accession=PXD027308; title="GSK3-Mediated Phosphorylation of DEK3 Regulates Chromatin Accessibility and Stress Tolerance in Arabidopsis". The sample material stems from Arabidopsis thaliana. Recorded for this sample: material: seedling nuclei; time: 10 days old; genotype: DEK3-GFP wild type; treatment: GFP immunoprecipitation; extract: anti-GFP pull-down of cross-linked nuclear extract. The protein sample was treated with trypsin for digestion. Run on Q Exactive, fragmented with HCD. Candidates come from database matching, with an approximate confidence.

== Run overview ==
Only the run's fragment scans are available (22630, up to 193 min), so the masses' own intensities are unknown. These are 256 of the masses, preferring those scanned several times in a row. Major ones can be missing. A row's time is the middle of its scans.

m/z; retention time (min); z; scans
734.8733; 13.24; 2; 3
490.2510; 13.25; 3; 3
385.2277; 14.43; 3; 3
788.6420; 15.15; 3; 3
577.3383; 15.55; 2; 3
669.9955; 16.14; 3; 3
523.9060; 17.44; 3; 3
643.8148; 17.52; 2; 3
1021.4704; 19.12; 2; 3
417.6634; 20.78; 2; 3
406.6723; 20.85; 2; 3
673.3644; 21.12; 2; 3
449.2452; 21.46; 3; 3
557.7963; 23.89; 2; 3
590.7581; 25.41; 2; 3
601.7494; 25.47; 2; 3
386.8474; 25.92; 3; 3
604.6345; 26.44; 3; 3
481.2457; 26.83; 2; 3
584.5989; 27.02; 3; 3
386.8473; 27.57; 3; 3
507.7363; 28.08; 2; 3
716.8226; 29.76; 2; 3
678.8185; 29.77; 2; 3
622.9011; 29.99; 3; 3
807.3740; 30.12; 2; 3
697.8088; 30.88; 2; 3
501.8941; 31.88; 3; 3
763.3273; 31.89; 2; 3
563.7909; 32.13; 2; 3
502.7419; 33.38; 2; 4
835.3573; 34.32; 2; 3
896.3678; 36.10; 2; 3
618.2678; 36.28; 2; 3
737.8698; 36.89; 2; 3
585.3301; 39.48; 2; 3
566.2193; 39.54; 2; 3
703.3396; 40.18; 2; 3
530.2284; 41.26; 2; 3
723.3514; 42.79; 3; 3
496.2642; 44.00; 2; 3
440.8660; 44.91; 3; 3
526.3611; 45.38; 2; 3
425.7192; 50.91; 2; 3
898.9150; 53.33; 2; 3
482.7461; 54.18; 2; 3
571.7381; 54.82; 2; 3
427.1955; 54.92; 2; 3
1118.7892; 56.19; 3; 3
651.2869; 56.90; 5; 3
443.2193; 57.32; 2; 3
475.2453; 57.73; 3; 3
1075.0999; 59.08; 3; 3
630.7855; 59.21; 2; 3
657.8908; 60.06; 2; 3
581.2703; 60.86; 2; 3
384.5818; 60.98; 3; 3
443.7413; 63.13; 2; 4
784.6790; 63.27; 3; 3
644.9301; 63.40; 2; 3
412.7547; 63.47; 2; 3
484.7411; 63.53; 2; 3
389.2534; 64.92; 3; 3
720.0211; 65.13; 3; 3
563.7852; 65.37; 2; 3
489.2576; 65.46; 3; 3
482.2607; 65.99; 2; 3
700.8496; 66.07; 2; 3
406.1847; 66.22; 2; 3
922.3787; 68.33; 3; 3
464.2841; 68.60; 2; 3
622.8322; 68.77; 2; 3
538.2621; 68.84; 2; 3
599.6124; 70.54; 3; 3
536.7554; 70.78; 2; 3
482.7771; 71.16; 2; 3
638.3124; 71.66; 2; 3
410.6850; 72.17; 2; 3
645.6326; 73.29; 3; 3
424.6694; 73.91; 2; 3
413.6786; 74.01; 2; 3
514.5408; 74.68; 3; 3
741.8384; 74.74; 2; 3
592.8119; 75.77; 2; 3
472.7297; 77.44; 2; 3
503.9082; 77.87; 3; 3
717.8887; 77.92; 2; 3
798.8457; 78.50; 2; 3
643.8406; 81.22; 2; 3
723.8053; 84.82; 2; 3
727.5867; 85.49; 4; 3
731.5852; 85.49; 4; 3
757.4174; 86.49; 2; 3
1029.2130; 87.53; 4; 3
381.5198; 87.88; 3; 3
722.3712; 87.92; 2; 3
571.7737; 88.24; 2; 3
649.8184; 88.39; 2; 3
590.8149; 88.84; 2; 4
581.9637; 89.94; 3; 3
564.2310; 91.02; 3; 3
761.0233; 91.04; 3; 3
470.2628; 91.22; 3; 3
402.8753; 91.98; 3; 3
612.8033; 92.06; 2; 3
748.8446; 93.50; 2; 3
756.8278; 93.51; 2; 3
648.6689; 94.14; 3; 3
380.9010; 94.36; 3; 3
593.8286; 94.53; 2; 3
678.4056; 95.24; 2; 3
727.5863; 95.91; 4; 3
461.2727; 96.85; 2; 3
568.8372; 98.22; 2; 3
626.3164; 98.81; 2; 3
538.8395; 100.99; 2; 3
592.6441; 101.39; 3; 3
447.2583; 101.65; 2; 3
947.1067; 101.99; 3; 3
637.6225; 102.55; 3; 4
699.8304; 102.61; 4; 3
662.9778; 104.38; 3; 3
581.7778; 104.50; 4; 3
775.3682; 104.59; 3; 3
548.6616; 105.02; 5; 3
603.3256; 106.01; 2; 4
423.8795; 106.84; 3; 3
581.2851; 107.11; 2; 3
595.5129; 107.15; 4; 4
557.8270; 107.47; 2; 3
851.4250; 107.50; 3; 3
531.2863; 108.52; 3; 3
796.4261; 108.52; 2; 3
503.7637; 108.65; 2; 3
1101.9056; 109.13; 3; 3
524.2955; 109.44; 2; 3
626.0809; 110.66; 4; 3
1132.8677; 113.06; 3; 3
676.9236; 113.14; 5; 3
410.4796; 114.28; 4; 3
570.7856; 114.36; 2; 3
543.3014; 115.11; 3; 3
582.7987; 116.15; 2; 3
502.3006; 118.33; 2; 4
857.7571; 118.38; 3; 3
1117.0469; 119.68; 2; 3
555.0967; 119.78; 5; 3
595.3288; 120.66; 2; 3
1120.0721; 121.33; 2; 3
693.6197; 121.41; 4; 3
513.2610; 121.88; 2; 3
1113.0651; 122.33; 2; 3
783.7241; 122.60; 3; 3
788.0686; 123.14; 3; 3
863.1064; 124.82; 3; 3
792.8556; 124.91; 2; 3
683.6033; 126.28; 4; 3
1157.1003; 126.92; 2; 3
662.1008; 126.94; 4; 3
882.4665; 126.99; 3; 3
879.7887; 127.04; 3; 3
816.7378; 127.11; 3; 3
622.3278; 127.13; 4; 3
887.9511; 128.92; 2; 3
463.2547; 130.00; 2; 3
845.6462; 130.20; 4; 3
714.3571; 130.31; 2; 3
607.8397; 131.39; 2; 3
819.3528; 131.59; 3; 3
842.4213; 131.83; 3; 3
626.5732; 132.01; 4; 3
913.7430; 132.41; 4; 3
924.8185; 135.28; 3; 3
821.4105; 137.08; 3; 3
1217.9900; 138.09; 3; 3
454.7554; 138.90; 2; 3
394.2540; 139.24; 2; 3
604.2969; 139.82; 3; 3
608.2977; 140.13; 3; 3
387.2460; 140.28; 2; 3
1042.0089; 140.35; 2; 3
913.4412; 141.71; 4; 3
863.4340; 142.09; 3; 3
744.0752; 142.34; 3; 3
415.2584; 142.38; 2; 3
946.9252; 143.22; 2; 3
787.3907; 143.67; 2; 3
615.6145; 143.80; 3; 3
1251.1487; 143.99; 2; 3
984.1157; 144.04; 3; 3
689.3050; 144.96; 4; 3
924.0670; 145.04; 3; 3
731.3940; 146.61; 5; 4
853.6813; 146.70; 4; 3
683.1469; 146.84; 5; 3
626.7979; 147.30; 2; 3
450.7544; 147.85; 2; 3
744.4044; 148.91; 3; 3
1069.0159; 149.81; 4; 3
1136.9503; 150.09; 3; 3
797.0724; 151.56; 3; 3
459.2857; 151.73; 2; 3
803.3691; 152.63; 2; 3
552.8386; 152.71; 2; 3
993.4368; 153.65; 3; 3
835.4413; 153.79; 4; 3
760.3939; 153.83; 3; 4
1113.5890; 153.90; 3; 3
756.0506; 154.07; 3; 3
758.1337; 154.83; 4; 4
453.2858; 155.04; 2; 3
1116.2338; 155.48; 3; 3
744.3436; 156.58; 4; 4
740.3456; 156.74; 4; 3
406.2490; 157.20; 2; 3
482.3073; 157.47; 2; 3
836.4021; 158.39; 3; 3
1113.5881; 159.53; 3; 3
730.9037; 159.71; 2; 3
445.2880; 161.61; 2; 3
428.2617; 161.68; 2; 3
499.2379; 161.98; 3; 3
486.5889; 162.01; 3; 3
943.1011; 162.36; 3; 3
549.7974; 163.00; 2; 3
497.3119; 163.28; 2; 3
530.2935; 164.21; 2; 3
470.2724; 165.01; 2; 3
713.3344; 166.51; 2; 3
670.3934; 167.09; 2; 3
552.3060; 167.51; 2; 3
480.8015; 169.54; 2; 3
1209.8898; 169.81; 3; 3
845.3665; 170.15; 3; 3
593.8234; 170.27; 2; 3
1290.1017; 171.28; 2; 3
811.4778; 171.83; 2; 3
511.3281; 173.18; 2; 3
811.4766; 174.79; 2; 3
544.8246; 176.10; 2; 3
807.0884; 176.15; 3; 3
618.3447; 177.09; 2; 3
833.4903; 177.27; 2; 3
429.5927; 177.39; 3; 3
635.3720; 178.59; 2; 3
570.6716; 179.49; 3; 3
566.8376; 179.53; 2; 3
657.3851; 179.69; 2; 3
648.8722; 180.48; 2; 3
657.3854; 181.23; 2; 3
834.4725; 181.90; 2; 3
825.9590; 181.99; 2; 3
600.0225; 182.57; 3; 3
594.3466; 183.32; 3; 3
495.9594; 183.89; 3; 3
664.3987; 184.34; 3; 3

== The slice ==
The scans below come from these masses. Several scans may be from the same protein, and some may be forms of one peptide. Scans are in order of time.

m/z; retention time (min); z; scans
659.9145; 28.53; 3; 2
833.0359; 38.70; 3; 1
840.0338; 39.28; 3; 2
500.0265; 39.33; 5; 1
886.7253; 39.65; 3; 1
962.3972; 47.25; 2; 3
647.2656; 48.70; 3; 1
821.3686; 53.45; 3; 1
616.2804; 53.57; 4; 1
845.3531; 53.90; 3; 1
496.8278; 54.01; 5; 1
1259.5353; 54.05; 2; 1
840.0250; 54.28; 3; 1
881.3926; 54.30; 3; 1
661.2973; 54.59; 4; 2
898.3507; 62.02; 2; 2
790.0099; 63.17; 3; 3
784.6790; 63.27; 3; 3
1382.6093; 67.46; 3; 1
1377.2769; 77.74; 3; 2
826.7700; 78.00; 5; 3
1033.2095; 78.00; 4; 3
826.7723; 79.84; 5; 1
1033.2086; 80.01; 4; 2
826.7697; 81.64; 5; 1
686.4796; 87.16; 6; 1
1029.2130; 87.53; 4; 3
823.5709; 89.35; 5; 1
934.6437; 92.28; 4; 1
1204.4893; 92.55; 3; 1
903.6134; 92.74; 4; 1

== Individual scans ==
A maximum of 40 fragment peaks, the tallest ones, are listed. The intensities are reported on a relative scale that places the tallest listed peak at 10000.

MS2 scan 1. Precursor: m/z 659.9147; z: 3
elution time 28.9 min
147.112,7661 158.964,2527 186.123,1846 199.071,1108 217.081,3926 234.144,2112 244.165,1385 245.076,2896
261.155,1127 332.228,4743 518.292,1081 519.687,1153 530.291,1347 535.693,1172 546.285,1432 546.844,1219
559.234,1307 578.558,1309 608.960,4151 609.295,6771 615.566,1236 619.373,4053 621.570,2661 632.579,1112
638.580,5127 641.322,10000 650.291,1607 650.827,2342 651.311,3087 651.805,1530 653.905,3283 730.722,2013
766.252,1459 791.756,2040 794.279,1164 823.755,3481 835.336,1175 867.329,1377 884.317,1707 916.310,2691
Identified fragments: y1 (147.112); y3 (332.228); y5 (518.292); y16++ (867.329); y16+++ (578.558); y17+++ (621.570); b2 (245.076); b17++ (916.310); y16-CH4SO++ (835.336); a2 (217.081); precursor-CH4SO+++ (638.580); precursor-H2O+++ (653.905)
Potential peptides: {"DEGQAEATNM[Oxidation]DEDADGKK with a calcium ion in place of two protons (+37.947 Da); the site is not settled": "40%"}
Protein: DEK domain-containing chromatin-associated protein 3 (DEK3, Q9SUA1), if the peptide is right

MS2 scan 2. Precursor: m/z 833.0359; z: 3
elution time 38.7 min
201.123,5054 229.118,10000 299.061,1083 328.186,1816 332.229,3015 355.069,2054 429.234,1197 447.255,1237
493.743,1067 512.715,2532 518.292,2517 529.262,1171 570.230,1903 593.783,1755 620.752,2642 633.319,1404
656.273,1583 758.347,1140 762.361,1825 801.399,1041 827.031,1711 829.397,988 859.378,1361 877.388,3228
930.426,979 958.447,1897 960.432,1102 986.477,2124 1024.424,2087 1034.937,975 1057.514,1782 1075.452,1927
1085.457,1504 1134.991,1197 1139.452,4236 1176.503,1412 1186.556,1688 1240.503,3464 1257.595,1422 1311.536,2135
Identified fragments: y3 (332.229); y4 (447.255); y5 (518.292); y6 (633.319); y7 (762.361); y8 (877.388); y9 (1024.424); y9++ (512.715); y10 (1139.452); y10++ (570.230); y11 (1240.503); y11++ (620.752); y12 (1311.536); y12++ (656.273); y19++ (1034.937); y20++ (1085.457); y21++ (1134.991); b2 (229.118); b3 (328.186); b4 (429.234); b7 (801.399); b9 (986.477); b9++ (493.743); b10 (1057.514); b10++ (529.262); b11 (1186.556); b11++ (593.783); b12 (1257.595); y8-H2O (859.378); y9-CH4SO (960.432); y10-CH4SO (1075.452); y11-CH4SO (1176.503); a2 (201.123); precursor-H2O+++ (827.031)
Potential peptides: {"VEVTKDEGQAEATN[Deamidated]M[Oxidation]DEDADGKK": "99%"}
Protein: DEK domain-containing chromatin-associated protein 3 (DEK3, Q9SUA1)

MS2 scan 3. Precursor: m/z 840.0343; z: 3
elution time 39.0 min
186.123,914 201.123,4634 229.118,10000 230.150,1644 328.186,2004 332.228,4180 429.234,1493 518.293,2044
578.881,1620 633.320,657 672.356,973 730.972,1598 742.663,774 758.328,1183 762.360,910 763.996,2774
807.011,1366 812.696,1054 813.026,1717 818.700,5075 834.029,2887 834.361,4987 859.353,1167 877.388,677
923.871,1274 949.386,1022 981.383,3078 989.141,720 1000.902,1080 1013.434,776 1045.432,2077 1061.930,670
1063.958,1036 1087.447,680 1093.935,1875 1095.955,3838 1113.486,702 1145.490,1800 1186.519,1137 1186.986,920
Identified fragments: y3 (332.228); y5 (518.293); y6 (633.320); y7 (762.360); y16++ (859.353); y17++ (923.871); y18++ (981.383); y19++ (1045.432); y20++ (1095.955); y20+++ (730.972); y21++ (1145.490); y21+++ (763.996); y22+++ (807.011); b2 (229.118); b3 (328.186); b4 (429.234); b6 (672.356); b18++ (1000.902); b20++ (1093.935); y18-CH4SO++ (949.386); y19-CH4SO++ (1013.434); y20-CH4SO++ (1063.958); y20-NH3++ (1087.447); y21-CH4SO++ (1113.486); a2 (201.123); precursor-CH4SO+++ (818.700); precursor-H2O+++ (834.029); precursor-NH3+++ (834.361); int GK (186.123); int TK (230.150)
Potential peptides: {"VEVTKDEGQAEATNM[Oxidation]DEDADGKK + a sodium ion in place of a proton (+21.982 Da) (site open)": "40%"}
Protein: DEK domain-containing chromatin-associated protein 3 (DEK3, Q9SUA1), if the peptide is right

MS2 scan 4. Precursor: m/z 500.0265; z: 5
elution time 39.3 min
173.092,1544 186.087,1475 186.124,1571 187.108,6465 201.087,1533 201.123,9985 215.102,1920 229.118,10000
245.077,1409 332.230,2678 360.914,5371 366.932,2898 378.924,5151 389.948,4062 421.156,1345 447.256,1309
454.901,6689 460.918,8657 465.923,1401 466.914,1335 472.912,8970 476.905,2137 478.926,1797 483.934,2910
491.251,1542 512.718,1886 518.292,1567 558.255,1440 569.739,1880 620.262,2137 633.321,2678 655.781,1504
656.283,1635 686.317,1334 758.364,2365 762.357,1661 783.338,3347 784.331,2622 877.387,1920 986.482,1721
Relative to scan 2, the neutral mass is about 0.99 Da lighter. The peaks in common include scan 2's b9, y3, y4, y5, y6, y7, y8 and y9++. Moved by the same mass, divided by the ion's charge: scan 2's y10++ to 569.739, y11++ to 620.262, y12++ to 655.781.
Identified fragments: y3 (332.230); y4 (447.256); y5 (518.292); y6 (633.321); y7 (762.357); y8 (877.387); y9++ (512.718); y10++ (569.739); y11++ (620.262); y12++ (655.781); b2 (229.118); b9 (986.482); a2 (201.123); y12++ isotope (656.283)
Potential peptides: {"VEVTKDEGQAEATNM[Oxidation]DEDADGKK": "99%"}
Protein: DEK domain-containing chromatin-associated protein 3 (DEK3, Q9SUA1)

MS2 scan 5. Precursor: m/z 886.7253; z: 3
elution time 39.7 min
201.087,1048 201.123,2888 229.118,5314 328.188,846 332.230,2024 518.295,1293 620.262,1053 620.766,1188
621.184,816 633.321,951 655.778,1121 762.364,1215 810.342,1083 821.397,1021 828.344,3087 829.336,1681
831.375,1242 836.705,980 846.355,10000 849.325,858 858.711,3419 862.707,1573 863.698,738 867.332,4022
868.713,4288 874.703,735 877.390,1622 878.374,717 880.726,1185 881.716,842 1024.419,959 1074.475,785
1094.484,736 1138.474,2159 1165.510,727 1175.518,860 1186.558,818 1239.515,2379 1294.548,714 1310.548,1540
Against scan 4, this peptide measures about 162.06 Da heavier. The peaks in common include scan 4's b2, y3, y5, y6, y7, y8, y11++ and y12++.
Identified fragments: y3 (332.230); y5 (518.295); y6 (633.321); y7 (762.364); y8 (877.390); y9 (1024.419); y10 (1138.474); y11 (1239.515); y11++ (620.262); y12 (1310.548); y12++ (655.778); b2 (229.118); b3 (328.188); y10-CH4SO (1074.475); y11-CH4SO (1175.518); a2 (201.123); precursor-H2O+++ (880.726); y11++ isotope (620.766)
Potential peptides: {"VEVTK[Hex]DEGQAEATNM[Oxidation]DEDADGKK": "85%"}
Protein: DEK domain-containing chromatin-associated protein 3 (DEK3, Q9SUA1)

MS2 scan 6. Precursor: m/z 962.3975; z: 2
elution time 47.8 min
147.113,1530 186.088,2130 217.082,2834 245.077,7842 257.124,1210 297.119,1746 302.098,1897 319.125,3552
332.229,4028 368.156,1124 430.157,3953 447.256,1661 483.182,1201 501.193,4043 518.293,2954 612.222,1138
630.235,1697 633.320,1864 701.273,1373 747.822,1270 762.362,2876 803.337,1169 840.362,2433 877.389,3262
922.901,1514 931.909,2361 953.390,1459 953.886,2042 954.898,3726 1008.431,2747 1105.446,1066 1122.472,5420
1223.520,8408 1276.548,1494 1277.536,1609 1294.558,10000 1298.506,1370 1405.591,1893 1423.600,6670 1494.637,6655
Compared with scan 4, the neutral mass is about 572.32 Da lighter. The peaks in common include scan 4's y3, y4, y5, y6, y7 and y8.
Identified fragments: y1 (147.113); y3 (332.229); y4 (447.256); y5 (518.293); y6 (633.320); y7 (762.362); y8 (877.389); y9 (1008.431); y10 (1122.472); y11 (1223.520); y12 (1294.558); y13 (1423.600); y14 (1494.637); y14++ (747.822); y16++ (840.362); b2 (245.077); b3 (302.098); b4 (430.157); b5 (501.193); b6 (630.235); b7 (701.273); y10-NH3 (1105.446); y12-H2O (1276.548); y12-NH3 (1277.536); y13-H2O (1405.591); y15-NH3++ (803.337); b5-H2O (483.182); b6-H2O (612.222); a2 (217.082); precursor-H2O++ (953.390); precursor-NH3++ (953.886); int GQ (186.088); int GQA (257.124)
Potential peptides: {"DEGQAEATNMDEDADGKK": "99%"}
Protein: DEK domain-containing chromatin-associated protein 3 (DEK3, Q9SUA1)

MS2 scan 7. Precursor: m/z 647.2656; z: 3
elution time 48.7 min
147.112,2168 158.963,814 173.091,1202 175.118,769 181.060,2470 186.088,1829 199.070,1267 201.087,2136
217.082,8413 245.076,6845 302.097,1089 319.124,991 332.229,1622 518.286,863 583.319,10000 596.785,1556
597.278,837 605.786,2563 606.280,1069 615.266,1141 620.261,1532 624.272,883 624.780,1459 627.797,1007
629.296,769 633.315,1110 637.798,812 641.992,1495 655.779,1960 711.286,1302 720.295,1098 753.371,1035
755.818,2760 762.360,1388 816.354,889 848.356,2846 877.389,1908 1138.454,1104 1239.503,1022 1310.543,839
Against scan 6, the neutral mass is about 15.99 Da heavier. Recurring here: scan 6's b2, b3, y1, y3, y5, y6, y7 and y8. Moved by the same mass, divided by the ion's charge: scan 6's y10 to 1138.454, y11 to 1239.503, y12 to 1310.543, y14++ to 755.818, y16++ to 848.356.
Identified fragments: y1 (147.112); y3 (332.229); y5 (518.286); y6 (633.315); y7 (762.360); y8 (877.389); y10 (1138.454); y11 (1239.503); y11++ (620.261); y12 (1310.543); y12++ (655.779); y13++ (720.295); y14++ (755.818); y16++ (848.356); b2 (245.076); b3 (302.097); y13-H2O++ (711.286); y16-CH4SO++ (816.354); a2 (217.082); int AT (173.091); int GQ (186.088); int AE (201.087)
Potential peptides: {"DEGQAEATNM[Oxidation]DEDADGKK": "99%"}
Protein: DEK domain-containing chromatin-associated protein 3 (DEK3, Q9SUA1)

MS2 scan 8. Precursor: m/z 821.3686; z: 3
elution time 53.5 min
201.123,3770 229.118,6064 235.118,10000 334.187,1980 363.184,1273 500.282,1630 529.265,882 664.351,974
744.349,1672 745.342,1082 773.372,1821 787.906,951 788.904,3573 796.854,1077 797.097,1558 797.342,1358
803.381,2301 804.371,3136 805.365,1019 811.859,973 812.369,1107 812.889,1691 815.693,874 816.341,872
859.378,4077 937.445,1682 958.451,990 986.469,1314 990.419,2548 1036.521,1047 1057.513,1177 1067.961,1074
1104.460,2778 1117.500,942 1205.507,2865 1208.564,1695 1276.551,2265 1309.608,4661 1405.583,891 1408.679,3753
Relative to scan 2, the neutral mass is about 35.00 Da lighter. Shared peaks include scan 2's b2, b9, b10 and b10++. Moved by the same mass, divided by the ion's charge: scan 2's y10 to 1104.460, y11 to 1205.507, y12 to 1276.551, y20++ to 1067.961, y21++ to 1117.500.
Identified fragments: y5 (500.282); y7 (744.349); y8 (859.378); y9 (990.419); y10 (1104.460); y11 (1205.507); y12 (1276.551); y13 (1405.583); y20++ (1067.961); y21++ (1117.500); b2 (229.118); b9 (986.469); b10 (1057.513); b10++ (529.265); a2 (201.123); precursor-NH3+++ (815.693)
Potential peptides: {"VEVTKDEGQAEATNMDEDAD[Dehydrated]GKK": "75%"}
Protein: DEK domain-containing chromatin-associated protein 3 (DEK3, Q9SUA1), if the peptide is right

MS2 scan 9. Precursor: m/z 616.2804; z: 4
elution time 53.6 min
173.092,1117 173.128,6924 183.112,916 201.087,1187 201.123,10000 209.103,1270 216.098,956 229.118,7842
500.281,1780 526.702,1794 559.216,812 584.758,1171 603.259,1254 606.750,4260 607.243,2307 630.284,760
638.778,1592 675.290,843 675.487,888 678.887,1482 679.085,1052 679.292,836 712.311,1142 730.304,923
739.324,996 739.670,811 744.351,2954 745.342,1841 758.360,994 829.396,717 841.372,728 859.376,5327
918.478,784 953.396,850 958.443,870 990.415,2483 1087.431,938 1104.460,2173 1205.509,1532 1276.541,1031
Identified fragments: y5 (500.281); y7 (744.351); y8 (859.376); y9 (990.415); y10 (1104.460); y11 (1205.509); y11++ (603.259); y12 (1276.541); y12++ (638.778); y18++ (953.396); y20+++ (712.311); b2 (229.118); y8-H2O (841.372); y10-NH3 (1087.431); y14-NH3++ (730.304); a2 (201.123); int AT (173.092); int AE (201.087); int TN (216.098)
Potential peptides: {"VEVTKDEGQAEATNMDEDAD[Dehydrated]GKK": "35%"}
Protein: DEK domain-containing chromatin-associated protein 3 (DEK3, Q9SUA1), if the peptide is right

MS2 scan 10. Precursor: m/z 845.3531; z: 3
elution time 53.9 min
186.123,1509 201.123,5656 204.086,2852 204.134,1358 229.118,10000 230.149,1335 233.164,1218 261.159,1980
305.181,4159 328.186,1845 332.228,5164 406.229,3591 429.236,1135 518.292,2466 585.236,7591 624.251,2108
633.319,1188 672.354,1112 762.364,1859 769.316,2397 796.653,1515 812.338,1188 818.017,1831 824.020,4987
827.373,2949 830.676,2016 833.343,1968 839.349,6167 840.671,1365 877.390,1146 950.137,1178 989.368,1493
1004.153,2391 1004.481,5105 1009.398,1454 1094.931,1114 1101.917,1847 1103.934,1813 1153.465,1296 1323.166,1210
Identified fragments: y3 (332.228); y5 (518.292); y6 (633.319); y7 (762.364); y8 (877.390); y18++ (989.368); y20++ (1103.934); y21++ (1153.465); y21+++ (769.316); b2 (229.118); b3 (328.186); b4 (429.236); b6 (672.354); b20++ (1101.917); y20-H2O++ (1094.931); a2 (201.123); precursor-CH4SO+++ (824.020); precursor-H2O+++ (839.349); int GK (186.123); int TK (230.149)
Potential peptides: {"VEVTKDEGQAEATNM[Oxidation]DEDADGKK, carrying a calcium ion in place of two protons (+37.947 Da) at an undetermined site": "40%"}
Protein: DEK domain-containing chromatin-associated protein 3 (DEK3, Q9SUA1), if the peptide is right

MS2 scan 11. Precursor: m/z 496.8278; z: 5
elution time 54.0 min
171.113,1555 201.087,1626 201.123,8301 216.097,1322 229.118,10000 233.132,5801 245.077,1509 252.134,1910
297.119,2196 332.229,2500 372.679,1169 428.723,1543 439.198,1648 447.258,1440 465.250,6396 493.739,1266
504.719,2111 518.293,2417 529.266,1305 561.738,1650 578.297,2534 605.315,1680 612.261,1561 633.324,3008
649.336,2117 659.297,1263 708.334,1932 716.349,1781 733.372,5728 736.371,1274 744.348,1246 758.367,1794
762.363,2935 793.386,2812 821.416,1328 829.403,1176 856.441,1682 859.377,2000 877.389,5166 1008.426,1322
Against scan 4, the neutral mass is about 15.99 Da lighter. The peaks in common include that scan's b2, y3, y4, y5, y6, y7 and y8. Moved by the same mass, divided by the ion's charge: scan 4's y9++ to 504.719, y10++ to 561.738, y11++ to 612.261.
Identified fragments: y3 (332.229); y4 (447.258); y5 (518.293); y6 (633.324); y7 (762.363); y8 (877.389); y8++ (439.198); y9 (1008.426); y9++ (504.719); y10++ (561.738); y11++ (612.261); b2 (229.118); b9++ (493.739); b10++ (529.266); y7-H2O (744.348); y7-H2O++ (372.679); y8-H2O (859.377); a2 (201.123); int AE (201.087); int TN (216.097); int DE (245.077)
Potential peptides: {"VEVTKDEGQAEATNMDEDADGKK": "99%"}
Protein: DEK domain-containing chromatin-associated protein 3 (DEK3, Q9SUA1)

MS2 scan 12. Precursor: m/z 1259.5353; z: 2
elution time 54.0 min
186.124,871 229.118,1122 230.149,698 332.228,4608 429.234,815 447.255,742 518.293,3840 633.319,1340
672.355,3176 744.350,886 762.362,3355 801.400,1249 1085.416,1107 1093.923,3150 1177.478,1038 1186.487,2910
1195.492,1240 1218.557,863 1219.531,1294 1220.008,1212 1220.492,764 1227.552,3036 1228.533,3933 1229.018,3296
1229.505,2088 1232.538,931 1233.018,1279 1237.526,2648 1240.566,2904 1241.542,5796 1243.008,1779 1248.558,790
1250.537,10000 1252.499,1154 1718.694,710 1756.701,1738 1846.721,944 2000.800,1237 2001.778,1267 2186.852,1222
Identified fragments: y3 (332.228); y4 (447.255); y5 (518.293); y6 (633.319); y7 (762.362); y17 (1846.721); b2 (229.118); b4 (429.234); b6 (672.355); b7 (801.400); b16 (1756.701); b20 (2186.852); b20++ (1093.923); b22++ (1186.487); y7-H2O (744.350); b20-NH3++ (1085.416); b22-H2O++ (1177.478); precursor-H2O++ (1250.537); int GK (186.124); int TK (230.149)
Potential peptides: {"VEVTKDEGQAEATNMDEDADGKK with a potassium ion in place of a proton (+37.956 Da); the site is not settled": "40%"}
Protein: DEK domain-containing chromatin-associated protein 3 (DEK3, Q9SUA1), if the peptide is right

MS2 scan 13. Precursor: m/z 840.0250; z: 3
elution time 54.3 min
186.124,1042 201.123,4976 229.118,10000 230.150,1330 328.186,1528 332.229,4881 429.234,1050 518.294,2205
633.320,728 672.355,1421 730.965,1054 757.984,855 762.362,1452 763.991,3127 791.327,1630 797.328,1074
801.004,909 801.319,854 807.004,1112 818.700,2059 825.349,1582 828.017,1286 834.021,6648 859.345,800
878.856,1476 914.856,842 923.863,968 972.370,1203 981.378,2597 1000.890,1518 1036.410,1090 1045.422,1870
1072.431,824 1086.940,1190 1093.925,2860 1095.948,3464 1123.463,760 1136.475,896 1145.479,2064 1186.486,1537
Compared with scan 11, the neutral mass is about 37.95 Da heavier. Recurring here: that scan's b2, y3, y5, y6 and y7.
Identified fragments: y3 (332.229); y5 (518.294); y6 (633.320); y7 (762.362); y16++ (859.345); y17++ (923.863); y18++ (981.378); y19++ (1045.422); y20++ (1095.948); y20+++ (730.965); y21++ (1145.479); y21+++ (763.991); y22+++ (807.004); b2 (229.118); b3 (328.186); b4 (429.234); b6 (672.355); b16++ (878.856); b18++ (1000.890); b19++ (1036.410); b20++ (1093.925); b22++ (1186.486); y17-H2O++ (914.856); y18-H2O++ (972.370); y20-H2O++ (1086.940); y21-H2O++ (1136.475); a2 (201.123); precursor-H2O+++ (834.021); int GK (186.124); int TK (230.150)
Potential peptides: {"VEVTKDEGQAEATNMDEDADGKK with a calcium ion in place of two protons (+37.947 Da); the site is not settled": "90%"}
Protein: DEK domain-containing chromatin-associated protein 3 (DEK3, Q9SUA1)

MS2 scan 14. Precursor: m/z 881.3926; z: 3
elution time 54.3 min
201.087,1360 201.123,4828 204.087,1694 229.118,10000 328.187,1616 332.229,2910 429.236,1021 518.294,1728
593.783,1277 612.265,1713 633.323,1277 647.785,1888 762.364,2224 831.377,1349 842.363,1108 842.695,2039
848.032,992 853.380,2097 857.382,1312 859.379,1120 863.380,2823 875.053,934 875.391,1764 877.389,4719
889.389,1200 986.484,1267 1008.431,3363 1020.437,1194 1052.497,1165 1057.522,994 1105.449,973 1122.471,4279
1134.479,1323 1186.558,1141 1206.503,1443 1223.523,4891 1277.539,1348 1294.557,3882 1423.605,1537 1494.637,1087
Against scan 5, the neutral mass is about 16.00 Da lighter. Recurring here: scan 5's b2, b3, y3, y5, y6, y7 and y8. Moved by the same mass, divided by the ion's charge: scan 5's y9 to 1008.431, y10 to 1122.471, y11 to 1223.523, y11++ to 612.265, y12 to 1294.557.
Identified fragments: y3 (332.229); y5 (518.294); y6 (633.323); y7 (762.364); y8 (877.389); y9 (1008.431); y10 (1122.471); y11 (1223.523); y11++ (612.265); y12 (1294.557); y12++ (647.785); y13 (1423.605); y14 (1494.637); b2 (229.118); b3 (328.187); b4 (429.236); y8-H2O (859.379); y10-NH3 (1105.449); y11-NH3 (1206.503); y12-NH3 (1277.539); a2 (201.123); precursor-H2O+++ (875.391); int AE (201.087)
Potential peptides: {"VEVTK[Hex]DEGQAEATNMDEDADGKK": "90%"}
Protein: DEK domain-containing chromatin-associated protein 3 (DEK3, Q9SUA1)

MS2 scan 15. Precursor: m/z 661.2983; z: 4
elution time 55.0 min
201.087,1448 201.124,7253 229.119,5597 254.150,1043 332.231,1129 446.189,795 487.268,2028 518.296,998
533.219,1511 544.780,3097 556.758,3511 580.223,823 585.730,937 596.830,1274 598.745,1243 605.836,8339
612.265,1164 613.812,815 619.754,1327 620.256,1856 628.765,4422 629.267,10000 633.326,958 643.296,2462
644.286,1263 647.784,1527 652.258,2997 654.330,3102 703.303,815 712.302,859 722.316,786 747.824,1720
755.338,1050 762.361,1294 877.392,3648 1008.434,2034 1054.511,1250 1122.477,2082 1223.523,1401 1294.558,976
Same neutral mass as scan 14, at another charge. The peaks in common include that scan's y7, y8, y9, y10, y11, y11++, y12 and y12++.
Identified fragments: y3 (332.231); y5 (518.296); y6 (633.326); y7 (762.361); y8 (877.392); y9 (1008.434); y10 (1122.477); y11 (1223.523); y11++ (612.265); y12 (1294.558); y12++ (647.784); y13++ (712.302); y14++ (747.824); b2 (229.119); y13-H2O++ (703.303); a2 (201.124)
Potential peptides: {"VEVTK[Hex]DEGQAEATNMDEDADGKK": "85%"}
Protein: DEK domain-containing chromatin-associated protein 3 (DEK3, Q9SUA1)

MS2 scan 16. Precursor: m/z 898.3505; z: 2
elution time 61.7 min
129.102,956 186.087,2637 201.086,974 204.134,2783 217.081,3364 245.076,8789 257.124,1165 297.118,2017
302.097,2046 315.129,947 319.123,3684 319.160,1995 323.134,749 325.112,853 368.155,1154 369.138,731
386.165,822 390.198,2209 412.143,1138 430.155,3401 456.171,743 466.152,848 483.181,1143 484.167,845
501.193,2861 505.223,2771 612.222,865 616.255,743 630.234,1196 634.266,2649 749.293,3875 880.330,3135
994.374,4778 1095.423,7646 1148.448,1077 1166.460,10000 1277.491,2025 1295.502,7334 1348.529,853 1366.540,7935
Against scan 6, this peptide measures about 128.09 Da lighter. The peaks in common include that scan's b2, b3, b4, b5 and b6. Shifted by that mass: that scan's y3 to 204.134 (y2 here), y4 to 319.160 (y3 here), y5 to 390.198 (y4 here), y6 to 505.223 (y5 here), y7 to 634.266 (y6 here).
Identified fragments: y2 (204.134); y3 (319.160); y4 (390.198); y5 (505.223); y6 (634.266); y7 (749.293); y8 (880.330); y9 (994.374); y10 (1095.423); y11 (1166.460); y12 (1295.502); y13 (1366.540); b2 (245.076); b3 (302.097); b4 (430.155); b5 (501.193); b6 (630.234); y1-H2O (129.102); y6-H2O (616.255); y11-H2O (1148.448); y12-H2O (1277.491); y13-H2O (1348.529); b4-H2O (412.143); b5-H2O (483.181); b5-NH3 (484.167); b6-H2O (612.222); a2 (217.081); int GQ (186.087); int AE (201.086); int GQA (257.124); int EGQ-H2O (297.118); int EGQ (315.129); int EGQA (386.165)
Potential peptides: {"DEGQAEATNMDEDADGK": "99%"}
Protein: DEK domain-containing chromatin-associated protein 3 (DEK3, Q9SUA1)

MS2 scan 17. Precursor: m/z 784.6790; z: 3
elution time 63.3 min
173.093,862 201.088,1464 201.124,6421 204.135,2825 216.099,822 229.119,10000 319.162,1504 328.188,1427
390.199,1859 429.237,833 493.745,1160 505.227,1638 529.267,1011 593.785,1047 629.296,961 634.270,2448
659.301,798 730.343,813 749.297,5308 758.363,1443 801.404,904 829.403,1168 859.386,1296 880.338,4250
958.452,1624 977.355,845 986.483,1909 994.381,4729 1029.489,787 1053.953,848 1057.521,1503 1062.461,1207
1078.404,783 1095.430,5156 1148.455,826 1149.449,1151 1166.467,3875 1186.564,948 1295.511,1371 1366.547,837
Compared with scan 11, this peptide measures about 128.09 Da lighter. Shared peaks include scan 11's b2, b9++ and b10++. Moved by the same mass: scan 11's y3 to 204.135 (y2 here), y4 to 319.162 (y3 here), y5 to 390.199 (y4 here), y6 to 505.227 (y5 here), y7 to 634.270 (y6 here).
Identified fragments: y2 (204.135); y3 (319.162); y4 (390.199); y5 (505.227); y6 (634.270); y7 (749.297); y8 (880.338); y9 (994.381); y10 (1095.430); y11 (1166.467); y12 (1295.511); y13 (1366.547); y20++ (1062.461); b2 (229.119); b3 (328.188); b4 (429.237); b7 (801.404); b9 (986.483); b9++ (493.745); b10 (1057.521); b10++ (529.267); b11 (1186.564); b11++ (593.785); y9-NH3 (977.355); y10-NH3 (1078.404); y11-H2O (1148.455); y11-NH3 (1149.449); y20-NH3++ (1053.953); a2 (201.124); int AT (173.093); int AE (201.088); int TN (216.099)
Potential peptides: {"VEVTKDEGQAEATNMDEDADGK": "99%"}
Protein: DEK domain-containing chromatin-associated protein 3 (DEK3, Q9SUA1)

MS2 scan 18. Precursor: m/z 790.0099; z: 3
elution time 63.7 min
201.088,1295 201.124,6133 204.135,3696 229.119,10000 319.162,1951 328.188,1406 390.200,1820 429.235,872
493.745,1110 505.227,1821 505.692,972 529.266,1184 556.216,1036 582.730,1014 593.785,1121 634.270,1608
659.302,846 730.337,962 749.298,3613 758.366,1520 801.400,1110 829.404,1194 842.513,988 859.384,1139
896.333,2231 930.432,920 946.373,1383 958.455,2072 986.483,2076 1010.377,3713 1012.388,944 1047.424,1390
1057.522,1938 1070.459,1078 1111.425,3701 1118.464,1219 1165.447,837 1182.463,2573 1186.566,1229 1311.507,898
Compared with scan 17, this peptide measures about 15.99 Da heavier. Recurring here: that scan's b11, b11++, y2, y3, y4, y5, y6 and y7. Moved by the same mass: scan 17's y8 to 896.333, y9 to 1010.377, y10 to 1111.425, y11 to 1182.463, y12 to 1311.507.
Identified fragments: y2 (204.135); y3 (319.162); y4 (390.200); y5 (505.227); y6 (634.270); y7 (749.298); y8 (896.333); y9 (1010.377); y9++ (505.692); y10 (1111.425); y10++ (556.216); y11 (1182.463); y12 (1311.507); y20++ (1070.459); b2 (229.119); b3 (328.188); b4 (429.235); b7 (801.400); b9 (986.483); b9++ (493.745); b10 (1057.522); b10++ (529.266); b11 (1186.566); b11++ (593.785); y9-CH4SO (946.373); y10-CH4SO (1047.424); y11-CH4SO (1118.464); y11-H2O++ (582.730); a2 (201.124); int AE (201.088)
Potential peptides: {"VEVTKDEGQAEATNM[Oxidation]DEDADGK": "99%"}
Protein: DEK domain-containing chromatin-associated protein 3 (DEK3, Q9SUA1)

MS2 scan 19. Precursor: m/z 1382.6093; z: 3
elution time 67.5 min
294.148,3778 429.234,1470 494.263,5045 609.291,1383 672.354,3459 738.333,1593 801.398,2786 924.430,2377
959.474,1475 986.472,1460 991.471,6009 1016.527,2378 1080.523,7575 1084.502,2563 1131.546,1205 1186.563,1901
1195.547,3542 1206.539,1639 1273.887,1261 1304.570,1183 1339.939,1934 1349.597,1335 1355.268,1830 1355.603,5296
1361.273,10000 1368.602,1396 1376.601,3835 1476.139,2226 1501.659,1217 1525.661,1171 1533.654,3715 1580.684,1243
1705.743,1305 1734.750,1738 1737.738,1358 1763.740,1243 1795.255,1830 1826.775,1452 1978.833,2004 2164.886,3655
Compared with scan 18, the neutral mass is about 1777.80 Da heavier. Recurring here: that scan's b4, b7, b9 and b11.
Identified fragments: y2 (294.148); y4 (494.263); y5 (609.291); y6 (738.333); y8 (924.430); y10 (1080.523); y11 (1195.547); y18++ (991.471); y20++ (1084.502); y22++ (1206.539); y29++ (1580.684); y32++ (1737.738); y33++ (1795.255); b4 (429.234); b6 (672.354); b7 (801.398); b9 (986.472); b11 (1186.563); b16 (1734.750); b18 (1978.833); b20 (2164.886); b27++ (1476.139); b28++ (1533.654); b34++ (1826.775); y10-CH4SO (1016.527); y11-CH4SO (1131.546); y18-CH4SO++ (959.474); y32-CH4SO++ (1705.743); precursor-CH4SO+++ (1361.273); precursor-H2O+++ (1376.601)
Potential peptides: {"VEVTKDEGQAEATNM[Oxidation]DEDADGKKEQTDDGVSVEDTVM[Oxidation]K": "90%"}
Protein: DEK domain-containing chromatin-associated protein 3 (DEK3, Q9SUA1)

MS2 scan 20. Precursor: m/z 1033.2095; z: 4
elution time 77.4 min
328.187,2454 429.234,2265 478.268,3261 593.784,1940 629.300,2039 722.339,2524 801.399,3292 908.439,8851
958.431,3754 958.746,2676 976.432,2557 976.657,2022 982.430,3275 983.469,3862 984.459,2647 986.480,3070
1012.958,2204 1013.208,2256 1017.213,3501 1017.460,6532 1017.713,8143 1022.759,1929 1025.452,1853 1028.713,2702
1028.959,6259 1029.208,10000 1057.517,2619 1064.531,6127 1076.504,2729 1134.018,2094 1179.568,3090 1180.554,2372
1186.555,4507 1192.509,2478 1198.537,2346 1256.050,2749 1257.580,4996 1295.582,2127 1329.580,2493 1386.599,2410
Relative to scan 19, this peptide measures about 16.00 Da lighter. The peaks in common include that scan's b4, b7, b9 and b11. Shifted by that mass: scan 19's y4 to 478.268, y6 to 722.339, y8 to 908.439, y10 to 1064.531, y11 to 1179.568.
Identified fragments: y4 (478.268); y6 (722.339); y8 (908.439); y10 (1064.531); y11 (1179.568); y18++ (983.469); y20++ (1076.504); y21++ (1134.018); y22++ (1198.537); y23++ (1256.050); y24++ (1329.580); y25++ (1386.599); b3 (328.187); b4 (429.234); b7 (801.399); b9 (986.480); b10 (1057.517); b11 (1186.555); b11++ (593.784); b12 (1257.580); b12++ (629.300); b28+++ (1022.759); precursor-CH4SO++++ (1017.213); precursor-H2O++++ (1028.713); precursor-NH3++++ (1028.959); precursor-CH4SO++++ isotope (1017.460); precursor-CH4SO++++ 2nd isotope (1017.713); precursor-NH3++++ isotope (1029.208)
Potential peptides: {"VEVTKDEGQAEATNM[Oxidation]DEDADGKKEQTDDGVSVEDTVMK": "99%"}
Protein: DEK domain-containing chromatin-associated protein 3 (DEK3, Q9SUA1)

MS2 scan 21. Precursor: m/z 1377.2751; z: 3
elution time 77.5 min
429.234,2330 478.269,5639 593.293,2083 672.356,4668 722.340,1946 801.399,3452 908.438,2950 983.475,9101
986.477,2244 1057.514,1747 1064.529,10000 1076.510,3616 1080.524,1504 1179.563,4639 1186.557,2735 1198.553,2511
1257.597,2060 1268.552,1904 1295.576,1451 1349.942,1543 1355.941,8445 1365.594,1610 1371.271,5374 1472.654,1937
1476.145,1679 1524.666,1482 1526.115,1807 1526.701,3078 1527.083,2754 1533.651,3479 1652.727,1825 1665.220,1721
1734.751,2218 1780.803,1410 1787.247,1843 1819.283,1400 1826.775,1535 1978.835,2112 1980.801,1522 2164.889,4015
Same neutral mass as scan 20, in a different charge state and at about the same time. The peaks in common include that scan's y4, y6, y8, y10, y11, y18++, y20++ and y22++.
Identified fragments: y4 (478.269); y5 (593.293); y6 (722.340); y8 (908.438); y10 (1064.529); y11 (1179.563); y15 (1652.727); y18++ (983.475); y20++ (1076.510); y22++ (1198.553); y31++ (1665.220); y33++ (1787.247); b4 (429.234); b6 (672.356); b7 (801.399); b9 (986.477); b10 (1057.514); b11 (1186.557); b12 (1257.597); b16 (1734.751); b18 (1978.835); b20 (2164.889); b27++ (1476.145); b28++ (1533.651); b34++ (1826.775); precursor-CH4SO+++ (1355.941); precursor-H2O+++ (1371.271)
Potential peptides: {"VEVTKDEGQAEATNM[Oxidation]DEDADGKKEQTDDGVSVEDTVMK": "99%"}
Protein: DEK domain-containing chromatin-associated protein 3 (DEK3, Q9SUA1)

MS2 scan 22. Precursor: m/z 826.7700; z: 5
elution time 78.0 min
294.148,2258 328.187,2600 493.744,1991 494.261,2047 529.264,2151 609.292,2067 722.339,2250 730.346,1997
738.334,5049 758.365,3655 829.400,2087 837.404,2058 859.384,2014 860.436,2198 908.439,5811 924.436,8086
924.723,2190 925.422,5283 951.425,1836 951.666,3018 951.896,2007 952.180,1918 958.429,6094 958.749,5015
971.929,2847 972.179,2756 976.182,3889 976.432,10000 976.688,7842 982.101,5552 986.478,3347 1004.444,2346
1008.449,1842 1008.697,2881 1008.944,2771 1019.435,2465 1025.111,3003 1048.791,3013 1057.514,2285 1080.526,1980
The same neutral mass as scan 20, in a different charge state. A modification may sit on another residue here, which would move the fragments between the two sites. Recurring here: that scan's b3, b9 and b10.
Identified fragments: y2 (294.148); y4 (494.261); y5 (609.292); y6 (738.334); y7 (837.404); y8 (924.436); y10 (1080.526); y25+++ (924.723); y27+++ (982.101); y28+++ (1025.111); y29+++ (1048.791); b3 (328.187); b9 (986.478); b9++ (493.744); b10 (1057.514); b10++ (529.264); y8-CH4SO (860.436)
Potential peptides: {"VEVTKDEGQAEATNMDEDADGKKEQTDDGVSVEDTVM[Oxidation]K": "90%"}
Protein: DEK domain-containing chromatin-associated protein 3 (DEK3, Q9SUA1)

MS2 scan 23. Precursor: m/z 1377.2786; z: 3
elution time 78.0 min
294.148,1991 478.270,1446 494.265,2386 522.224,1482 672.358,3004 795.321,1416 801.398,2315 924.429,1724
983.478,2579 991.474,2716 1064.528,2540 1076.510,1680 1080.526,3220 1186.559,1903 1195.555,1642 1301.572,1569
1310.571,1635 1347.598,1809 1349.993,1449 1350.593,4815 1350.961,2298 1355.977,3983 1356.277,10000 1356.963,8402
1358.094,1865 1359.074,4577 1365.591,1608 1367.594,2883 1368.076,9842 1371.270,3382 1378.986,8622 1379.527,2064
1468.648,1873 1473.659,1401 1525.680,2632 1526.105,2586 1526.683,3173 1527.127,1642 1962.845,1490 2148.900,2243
The same neutral mass as scan 22, in a different charge state and at about the same time. Shared peaks include scan 22's y2, y4, y8 and y10.
Identified fragments: y2 (294.148); y4 (494.265); y8 (924.429); y10 (1080.526); y11 (1195.555); y12 (1310.571); y18++ (991.474); b6 (672.358); b7 (801.398); b11 (1186.559); b18 (1962.845); b20 (2148.900); precursor-H2O+++ (1371.270)
Potential peptides: {"VEVTKDEGQAEATNMDEDADGKKEQTDDGVSVEDTVM[Oxidation]K": "90%"}
Protein: DEK domain-containing chromatin-associated protein 3 (DEK3, Q9SUA1)

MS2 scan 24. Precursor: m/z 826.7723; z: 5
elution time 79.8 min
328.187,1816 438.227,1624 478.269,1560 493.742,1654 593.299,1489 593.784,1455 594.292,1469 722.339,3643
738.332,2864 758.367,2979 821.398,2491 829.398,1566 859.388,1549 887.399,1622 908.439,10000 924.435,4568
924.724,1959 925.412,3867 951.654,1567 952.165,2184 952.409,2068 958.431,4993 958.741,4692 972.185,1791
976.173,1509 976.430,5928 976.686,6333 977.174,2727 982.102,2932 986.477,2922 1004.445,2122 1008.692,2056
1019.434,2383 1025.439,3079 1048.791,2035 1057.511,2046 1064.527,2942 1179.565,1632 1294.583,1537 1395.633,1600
Same precursor as scan 22, but 2 min later. A modification may sit on another residue here, which would move the fragments between the two sites. The peaks in common include scan 22's b3, b9, b9++, b10, y25+++, y27+++ and y29+++.
Identified fragments: y4 (478.269); y5 (593.299); y6 (722.339); y7 (821.398); y8 (908.439); y10 (1064.527); y11 (1179.565); y12 (1294.583); y13 (1395.633); y16+++ (594.292); y25+++ (924.724); y26+++ (958.431); y27+++ (982.102); y29+++ (1048.791); b3 (328.187); b9 (986.477); b9++ (493.742); b10 (1057.511); b11++ (593.784); b19++ (1025.439)
Potential peptides: {"VEVTKDEGQAEATNM[Oxidation]DEDADGKKEQTDDGVSVEDTVMK": "90%"}
Protein: DEK domain-containing chromatin-associated protein 3 (DEK3, Q9SUA1)

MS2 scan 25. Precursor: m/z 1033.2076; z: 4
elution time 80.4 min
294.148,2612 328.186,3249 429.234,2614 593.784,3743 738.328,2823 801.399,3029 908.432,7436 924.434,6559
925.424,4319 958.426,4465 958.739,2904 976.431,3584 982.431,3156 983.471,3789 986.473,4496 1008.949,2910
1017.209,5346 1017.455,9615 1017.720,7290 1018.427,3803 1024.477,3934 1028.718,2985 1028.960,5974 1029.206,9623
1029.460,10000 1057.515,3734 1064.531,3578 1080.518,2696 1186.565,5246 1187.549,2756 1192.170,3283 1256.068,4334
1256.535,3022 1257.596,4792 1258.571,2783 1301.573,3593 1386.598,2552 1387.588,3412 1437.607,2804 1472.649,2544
The same neutral mass as scan 21, in a different charge state, but 3 min later. A modification may sit on another residue here, which would move the fragments between the two sites. Shared peaks include scan 21's b4, b7, b9, b10, b11 and b12.
Identified fragments: y2 (294.148); y6 (738.328); y8 (924.434); y10 (1080.518); y25++ (1386.598); y26+++ (958.426); y27++ (1472.649); b3 (328.186); b4 (429.234); b7 (801.399); b9 (986.473); b10 (1057.515); b11 (1186.565); b11++ (593.784); b12 (1257.596); precursor-CH4SO++++ (1017.209); precursor-H2O++++ (1028.718); precursor-NH3++++ (1028.960); precursor-CH4SO++++ isotope (1017.455); precursor-NH3++++ isotope (1029.206); precursor-NH3++++ 2nd isotope (1029.460)
Potential peptides: {"VEVTKDEGQAEATNMDEDADGKKEQTDDGVSVEDTVM[Oxidation]K": "75%", "VEVTKDEGQAEATNM[Oxidation]DEDADGKKEQTDDGVSVEDTVMK": "15%"}
Protein: DEK domain-containing chromatin-associated protein 3 (DEK3, Q9SUA1)

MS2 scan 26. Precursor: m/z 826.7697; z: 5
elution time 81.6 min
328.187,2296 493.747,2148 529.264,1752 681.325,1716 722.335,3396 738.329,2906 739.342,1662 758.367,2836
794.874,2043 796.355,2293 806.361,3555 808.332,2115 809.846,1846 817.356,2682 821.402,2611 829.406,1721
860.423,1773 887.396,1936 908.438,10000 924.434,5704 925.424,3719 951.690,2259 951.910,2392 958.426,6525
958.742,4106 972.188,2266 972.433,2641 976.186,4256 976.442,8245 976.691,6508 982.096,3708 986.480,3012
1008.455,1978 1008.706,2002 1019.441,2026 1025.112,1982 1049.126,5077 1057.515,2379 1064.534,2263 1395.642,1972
The same precursor as scan 22, but 4 min later. A modification may sit on another residue here, which would move the fragments between the two sites. The peaks in common include that scan's b3, b9, b9++, b10, b10++, y27+++ and y28+++.
Identified fragments: y6 (722.335); y7 (821.402); y8 (908.438); y10 (1064.534); y13 (1395.642); y26+++ (958.426); y27+++ (982.096); y28+++ (1025.112); b3 (328.187); b9 (986.480); b9++ (493.747); b10 (1057.515); b10++ (529.264)
Potential peptides: {"VEVTKDEGQAEATNM[Oxidation]DEDADGKKEQTDDGVSVEDTVMK": "90%"}
Protein: DEK domain-containing chromatin-associated protein 3 (DEK3, Q9SUA1)

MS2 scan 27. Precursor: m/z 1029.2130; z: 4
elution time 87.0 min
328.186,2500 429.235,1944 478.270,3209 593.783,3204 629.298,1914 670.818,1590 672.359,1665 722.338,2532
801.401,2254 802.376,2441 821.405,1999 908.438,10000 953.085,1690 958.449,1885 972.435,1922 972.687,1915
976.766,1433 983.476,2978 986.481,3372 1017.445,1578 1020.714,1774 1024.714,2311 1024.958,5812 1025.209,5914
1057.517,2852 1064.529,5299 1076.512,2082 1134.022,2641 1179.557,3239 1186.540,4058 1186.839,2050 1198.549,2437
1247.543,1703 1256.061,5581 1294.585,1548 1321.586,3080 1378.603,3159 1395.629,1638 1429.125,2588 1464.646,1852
Relative to scan 21, the neutral mass is about 15.98 Da lighter. Shared peaks include scan 21's y4, y6, y8, y10, y11, y18++, y20++ and y22++.
Identified fragments: y4 (478.270); y6 (722.338); y7 (821.405); y8 (908.438); y10 (1064.529); y11 (1179.557); y12 (1294.585); y13 (1395.629); y18++ (983.476); y20++ (1076.512); y21++ (1134.022); y22++ (1198.549); y23++ (1256.061); y24++ (1321.586); y25++ (1378.603); y26++ (1429.125); y26+++ (953.085); y27++ (1464.646); y27+++ (976.766); b3 (328.186); b4 (429.235); b6 (672.359); b7 (801.401); b9 (986.481); b10 (1057.517); b11++ (593.783); b12++ (629.298); b15++ (802.376); b19++ (1017.445); y23-NH3++ (1247.543); b13-H2O++ (670.818); precursor-H2O++++ (1024.714); precursor-NH3++++ (1024.958); precursor-NH3++++ isotope (1025.209)
Potential peptides: {"VEVTKDEGQAEATNMDEDADGKKEQTDDGVSVEDTVMK": "99%"}
Protein: DEK domain-containing chromatin-associated protein 3 (DEK3, Q9SUA1)

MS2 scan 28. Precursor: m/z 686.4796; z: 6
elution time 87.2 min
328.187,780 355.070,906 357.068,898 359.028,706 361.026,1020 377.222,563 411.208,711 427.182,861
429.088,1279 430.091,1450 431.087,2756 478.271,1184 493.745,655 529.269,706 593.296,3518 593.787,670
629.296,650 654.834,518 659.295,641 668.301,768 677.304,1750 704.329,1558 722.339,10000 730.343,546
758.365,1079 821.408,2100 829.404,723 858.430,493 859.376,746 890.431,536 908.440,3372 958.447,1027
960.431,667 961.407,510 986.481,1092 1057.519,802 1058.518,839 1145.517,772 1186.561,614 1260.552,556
Same neutral mass as scan 27, in a different charge state and at about the same time. Recurring here: that scan's b9, b10, b11++, b12++, y4, y6, y7 and y8.
Identified fragments: y3 (377.222); y4 (478.271); y5 (593.296); y6 (722.339); y7 (821.408); y7++ (411.208); y8 (908.440); b3 (328.187); b8 (858.430); b9 (986.481); b9++ (493.745); b10 (1057.519); b10++ (529.269); b11 (1186.561); b11++ (593.787); b12++ (629.296); y6-H2O (704.329); y8-H2O (890.431); b10 isotope (1058.518)
Potential peptides: {"VEVTKDEGQAEATNMDEDADGKKEQTDDGVSVEDTVMK": "90%"}
Protein: DEK domain-containing chromatin-associated protein 3 (DEK3, Q9SUA1)

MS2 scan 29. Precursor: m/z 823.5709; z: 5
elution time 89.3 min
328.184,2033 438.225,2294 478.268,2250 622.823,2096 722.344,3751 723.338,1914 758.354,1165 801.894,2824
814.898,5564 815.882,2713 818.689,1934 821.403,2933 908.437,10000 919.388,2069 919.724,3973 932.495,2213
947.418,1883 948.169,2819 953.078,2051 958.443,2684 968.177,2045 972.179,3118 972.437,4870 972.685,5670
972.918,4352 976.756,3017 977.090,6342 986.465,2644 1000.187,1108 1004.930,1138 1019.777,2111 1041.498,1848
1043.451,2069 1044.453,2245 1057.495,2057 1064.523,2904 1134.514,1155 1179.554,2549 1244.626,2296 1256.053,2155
Same neutral mass as scan 27, in a different charge state, but 2 min later. The peaks in common include scan 27's y6, y7, y8, y10, y11, y23++, y26+++ and y27+++.
Identified fragments: y4 (478.268); y6 (722.344); y7 (821.403); y8 (908.437); y10 (1064.523); y11 (1179.554); y23++ (1256.053); y25+++ (919.388); y26+++ (953.078); y27+++ (976.756); y28+++ (1019.777); y29+++ (1043.451); b3 (328.184); b9 (986.465); b10 (1057.495); b18-H2O++ (972.918); y25+++ isotope (919.724); y27+++ isotope (977.090)
Potential peptides: {"VEVTKDEGQAEATNMDEDADGKKEQTDDGVSVEDTVMK": "90%"}
Protein: DEK domain-containing chromatin-associated protein 3 (DEK3, Q9SUA1)

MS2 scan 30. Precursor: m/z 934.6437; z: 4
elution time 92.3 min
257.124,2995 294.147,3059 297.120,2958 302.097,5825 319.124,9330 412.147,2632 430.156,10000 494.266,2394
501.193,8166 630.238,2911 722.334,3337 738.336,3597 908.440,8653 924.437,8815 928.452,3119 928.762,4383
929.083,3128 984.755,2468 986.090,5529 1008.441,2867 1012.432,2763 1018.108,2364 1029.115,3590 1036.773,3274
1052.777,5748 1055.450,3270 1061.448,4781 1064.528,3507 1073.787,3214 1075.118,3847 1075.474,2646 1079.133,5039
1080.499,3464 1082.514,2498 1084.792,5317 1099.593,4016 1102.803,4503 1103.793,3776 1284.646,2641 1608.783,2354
Identified fragments: y2 (294.147); y4 (494.266); y6 (738.336); y8 (924.437); y26+++ (1012.432); y28+++ (1079.133); y29+++ (1102.803); b3 (302.097); b4 (430.156); b5 (501.193); b6 (630.238); b4-H2O (412.147); int GQA (257.124)
Potential peptides: {"DEGQAEATNMDEDADGKK[Hex]EQTDDGVSVEDTVM[Oxidation]K": "20%", "DEGQAEATNMDEDADGK[Hex]KEQTDDGVSVEDTVM[Oxidation]K": "15%"}
Protein: DEK domain-containing chromatin-associated protein 3 (DEK3, Q9SUA1), if the peptide is right

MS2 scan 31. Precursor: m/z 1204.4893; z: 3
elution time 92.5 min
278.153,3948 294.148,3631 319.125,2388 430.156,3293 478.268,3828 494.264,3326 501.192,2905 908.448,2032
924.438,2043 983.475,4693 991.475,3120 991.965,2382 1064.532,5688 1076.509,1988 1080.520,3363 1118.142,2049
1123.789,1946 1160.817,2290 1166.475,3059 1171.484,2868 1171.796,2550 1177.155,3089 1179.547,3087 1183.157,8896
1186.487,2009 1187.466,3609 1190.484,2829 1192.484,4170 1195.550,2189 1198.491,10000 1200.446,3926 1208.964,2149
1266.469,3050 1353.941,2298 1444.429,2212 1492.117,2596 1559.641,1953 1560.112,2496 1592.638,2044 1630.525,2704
Identified fragments: y2 (294.148); y4 (494.264); y8 (924.438); y10 (1080.520); y11 (1195.550); y18++ (991.475); b4 (430.156); b5 (501.192); b15 (1630.525); b22++ (1208.964); b23++ (1266.469); b22-NH3++ (1200.446); precursor-CH4SO+++ (1183.157); precursor-H2O+++ (1198.491)
Potential peptides: {"DEGQAEATNMDEDADGKKEQTDDGVSVEDTVM[Oxidation]K + a potassium ion in place of a proton (+37.956 Da) (site open)": "30%", "DEGQAEATNM[Oxidation]DEDADGKKEQTDDGVSVEDTVMK + a potassium ion in place of a proton (+37.956 Da) (site open)": "5%"}
Protein: DEK domain-containing chromatin-associated protein 3 (DEK3, Q9SUA1), if the peptide is right

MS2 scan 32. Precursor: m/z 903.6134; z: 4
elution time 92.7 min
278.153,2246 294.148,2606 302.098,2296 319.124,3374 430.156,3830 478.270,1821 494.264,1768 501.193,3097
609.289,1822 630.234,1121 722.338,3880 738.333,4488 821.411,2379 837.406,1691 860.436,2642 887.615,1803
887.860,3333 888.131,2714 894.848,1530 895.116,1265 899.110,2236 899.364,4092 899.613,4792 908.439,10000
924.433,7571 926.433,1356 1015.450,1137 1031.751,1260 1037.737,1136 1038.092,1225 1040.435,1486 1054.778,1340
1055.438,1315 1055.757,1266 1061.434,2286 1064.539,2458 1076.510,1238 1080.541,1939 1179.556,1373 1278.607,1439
Identified fragments: y2 (278.153); y4 (478.270); y6 (722.338); y7 (821.411); y8 (908.439); y11 (1179.556); y20++ (1076.510); y24+++ (899.364); y29+++ (1061.434); b3 (302.098); b4 (430.156); b5 (501.193); b6 (630.234); precursor-CH4SO++++ (887.615); precursor-H2O++++ (899.110); precursor-CH4SO++++ isotope (887.860)
Potential peptides: {"DEGQAEATNM[Oxidation]DEDADGKKEQTDDGVSVEDTVMK, carrying a calcium ion in place of two protons (+37.947 Da) at an undetermined site": "35%"}
Protein: DEK domain-containing chromatin-associated protein 3 (DEK3, Q9SUA1), if the peptide is right

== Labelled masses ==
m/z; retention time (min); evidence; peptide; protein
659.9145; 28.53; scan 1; DEGQAEATNM[Oxidation]DEDADGKK plus a calcium ion in place of two protons (+37.947 Da), site not determined (only a guess); DEK3, if the peptide is right
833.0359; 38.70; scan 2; VEVTKDEGQAEATN[Deamidated]M[Oxidation]DEDADGKK; DEK3
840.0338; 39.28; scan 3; VEVTKDEGQAEATNM[Oxidation]DEDADGKK with a sodium ion in place of a proton (+21.982 Da); the site is not settled (only a guess); DEK3, if the peptide is right
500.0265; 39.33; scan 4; VEVTKDEGQAEATNM[Oxidation]DEDADGKK; DEK3
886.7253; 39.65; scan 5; VEVTK[Hex]DEGQAEATNM[Oxidation]DEDADGKK; DEK3
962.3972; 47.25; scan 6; DEGQAEATNMDEDADGKK; DEK3
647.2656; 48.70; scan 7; DEGQAEATNM[Oxidation]DEDADGKK; DEK3
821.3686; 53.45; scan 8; VEVTKDEGQAEATNMDEDAD[Dehydrated]GKK (uncertain); DEK3, if the peptide is right
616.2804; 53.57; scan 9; VEVTKDEGQAEATNMDEDAD[Dehydrated]GKK (only a guess); DEK3, if the peptide is right
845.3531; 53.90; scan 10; VEVTKDEGQAEATNM[Oxidation]DEDADGKK plus a calcium ion in place of two protons (+37.947 Da), site not determined (only a guess); DEK3, if the peptide is right
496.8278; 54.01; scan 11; VEVTKDEGQAEATNMDEDADGKK; DEK3
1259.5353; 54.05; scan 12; VEVTKDEGQAEATNMDEDADGKK, carrying a potassium ion in place of a proton (+37.956 Da) at an undetermined site (only a guess); DEK3, if the peptide is right
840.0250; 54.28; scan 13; VEVTKDEGQAEATNMDEDADGKK plus a calcium ion in place of two protons (+37.947 Da), site not determined; DEK3
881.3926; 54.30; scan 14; VEVTK[Hex]DEGQAEATNMDEDADGKK; DEK3
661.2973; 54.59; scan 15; VEVTK[Hex]DEGQAEATNMDEDADGKK; DEK3
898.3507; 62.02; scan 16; DEGQAEATNMDEDADGK; DEK3
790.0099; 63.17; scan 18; VEVTKDEGQAEATNM[Oxidation]DEDADGK; DEK3
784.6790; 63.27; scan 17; VEVTKDEGQAEATNMDEDADGK; DEK3
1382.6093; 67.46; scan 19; VEVTKDEGQAEATNM[Oxidation]DEDADGKKEQTDDGVSVEDTVM[Oxidation]K; DEK3
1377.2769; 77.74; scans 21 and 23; VEVTKDEGQAEATNM[Oxidation]DEDADGKKEQTDDGVSVEDTVMK; DEK3
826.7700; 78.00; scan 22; VEVTKDEGQAEATNMDEDADGKKEQTDDGVSVEDTVM[Oxidation]K; DEK3
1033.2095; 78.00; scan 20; VEVTKDEGQAEATNM[Oxidation]DEDADGKKEQTDDGVSVEDTVMK; DEK3
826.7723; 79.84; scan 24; VEVTKDEGQAEATNM[Oxidation]DEDADGKKEQTDDGVSVEDTVMK; DEK3
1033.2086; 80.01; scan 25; VEVTKDEGQAEATNMDEDADGKKEQTDDGVSVEDTVM[Oxidation]K (site uncertain); DEK3
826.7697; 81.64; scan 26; VEVTKDEGQAEATNM[Oxidation]DEDADGKKEQTDDGVSVEDTVMK; DEK3
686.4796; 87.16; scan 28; VEVTKDEGQAEATNMDEDADGKKEQTDDGVSVEDTVMK; DEK3
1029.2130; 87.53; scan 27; VEVTKDEGQAEATNMDEDADGKKEQTDDGVSVEDTVMK; DEK3
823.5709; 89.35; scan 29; VEVTKDEGQAEATNMDEDADGKKEQTDDGVSVEDTVMK; DEK3
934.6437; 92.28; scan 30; DEGQAEATNMDEDADGKK[Hex]EQTDDGVSVEDTVM[Oxidation]K (only a guess); DEK3, if the peptide is right
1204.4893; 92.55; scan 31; DEGQAEATNMDEDADGKKEQTDDGVSVEDTVM[Oxidation]K plus a potassium ion in place of a proton (+37.956 Da), site not determined (only a guess); DEK3, if the peptide is right
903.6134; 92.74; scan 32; DEGQAEATNM[Oxidation]DEDADGKKEQTDDGVSVEDTVMK plus a calcium ion in place of two protons (+37.947 Da), site not determined (only a guess); DEK3, if the peptide is right

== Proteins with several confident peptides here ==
- Scans 2, 4, 5, 6, 7, 11, 13, 14, 15, 16, 17, 18, 19, 20, 21, 22, 23, 24, 25, 26, 27, 28 and 29: 5 peptides of DEK domain-containing chromatin-associated protein 3 (DEK3, Q9SUA1). These scans cover residues 90-127 of its 763 residues. Scans 1, 3, 8, 9, 10, 12, 30, 31 and 32 may belong here too.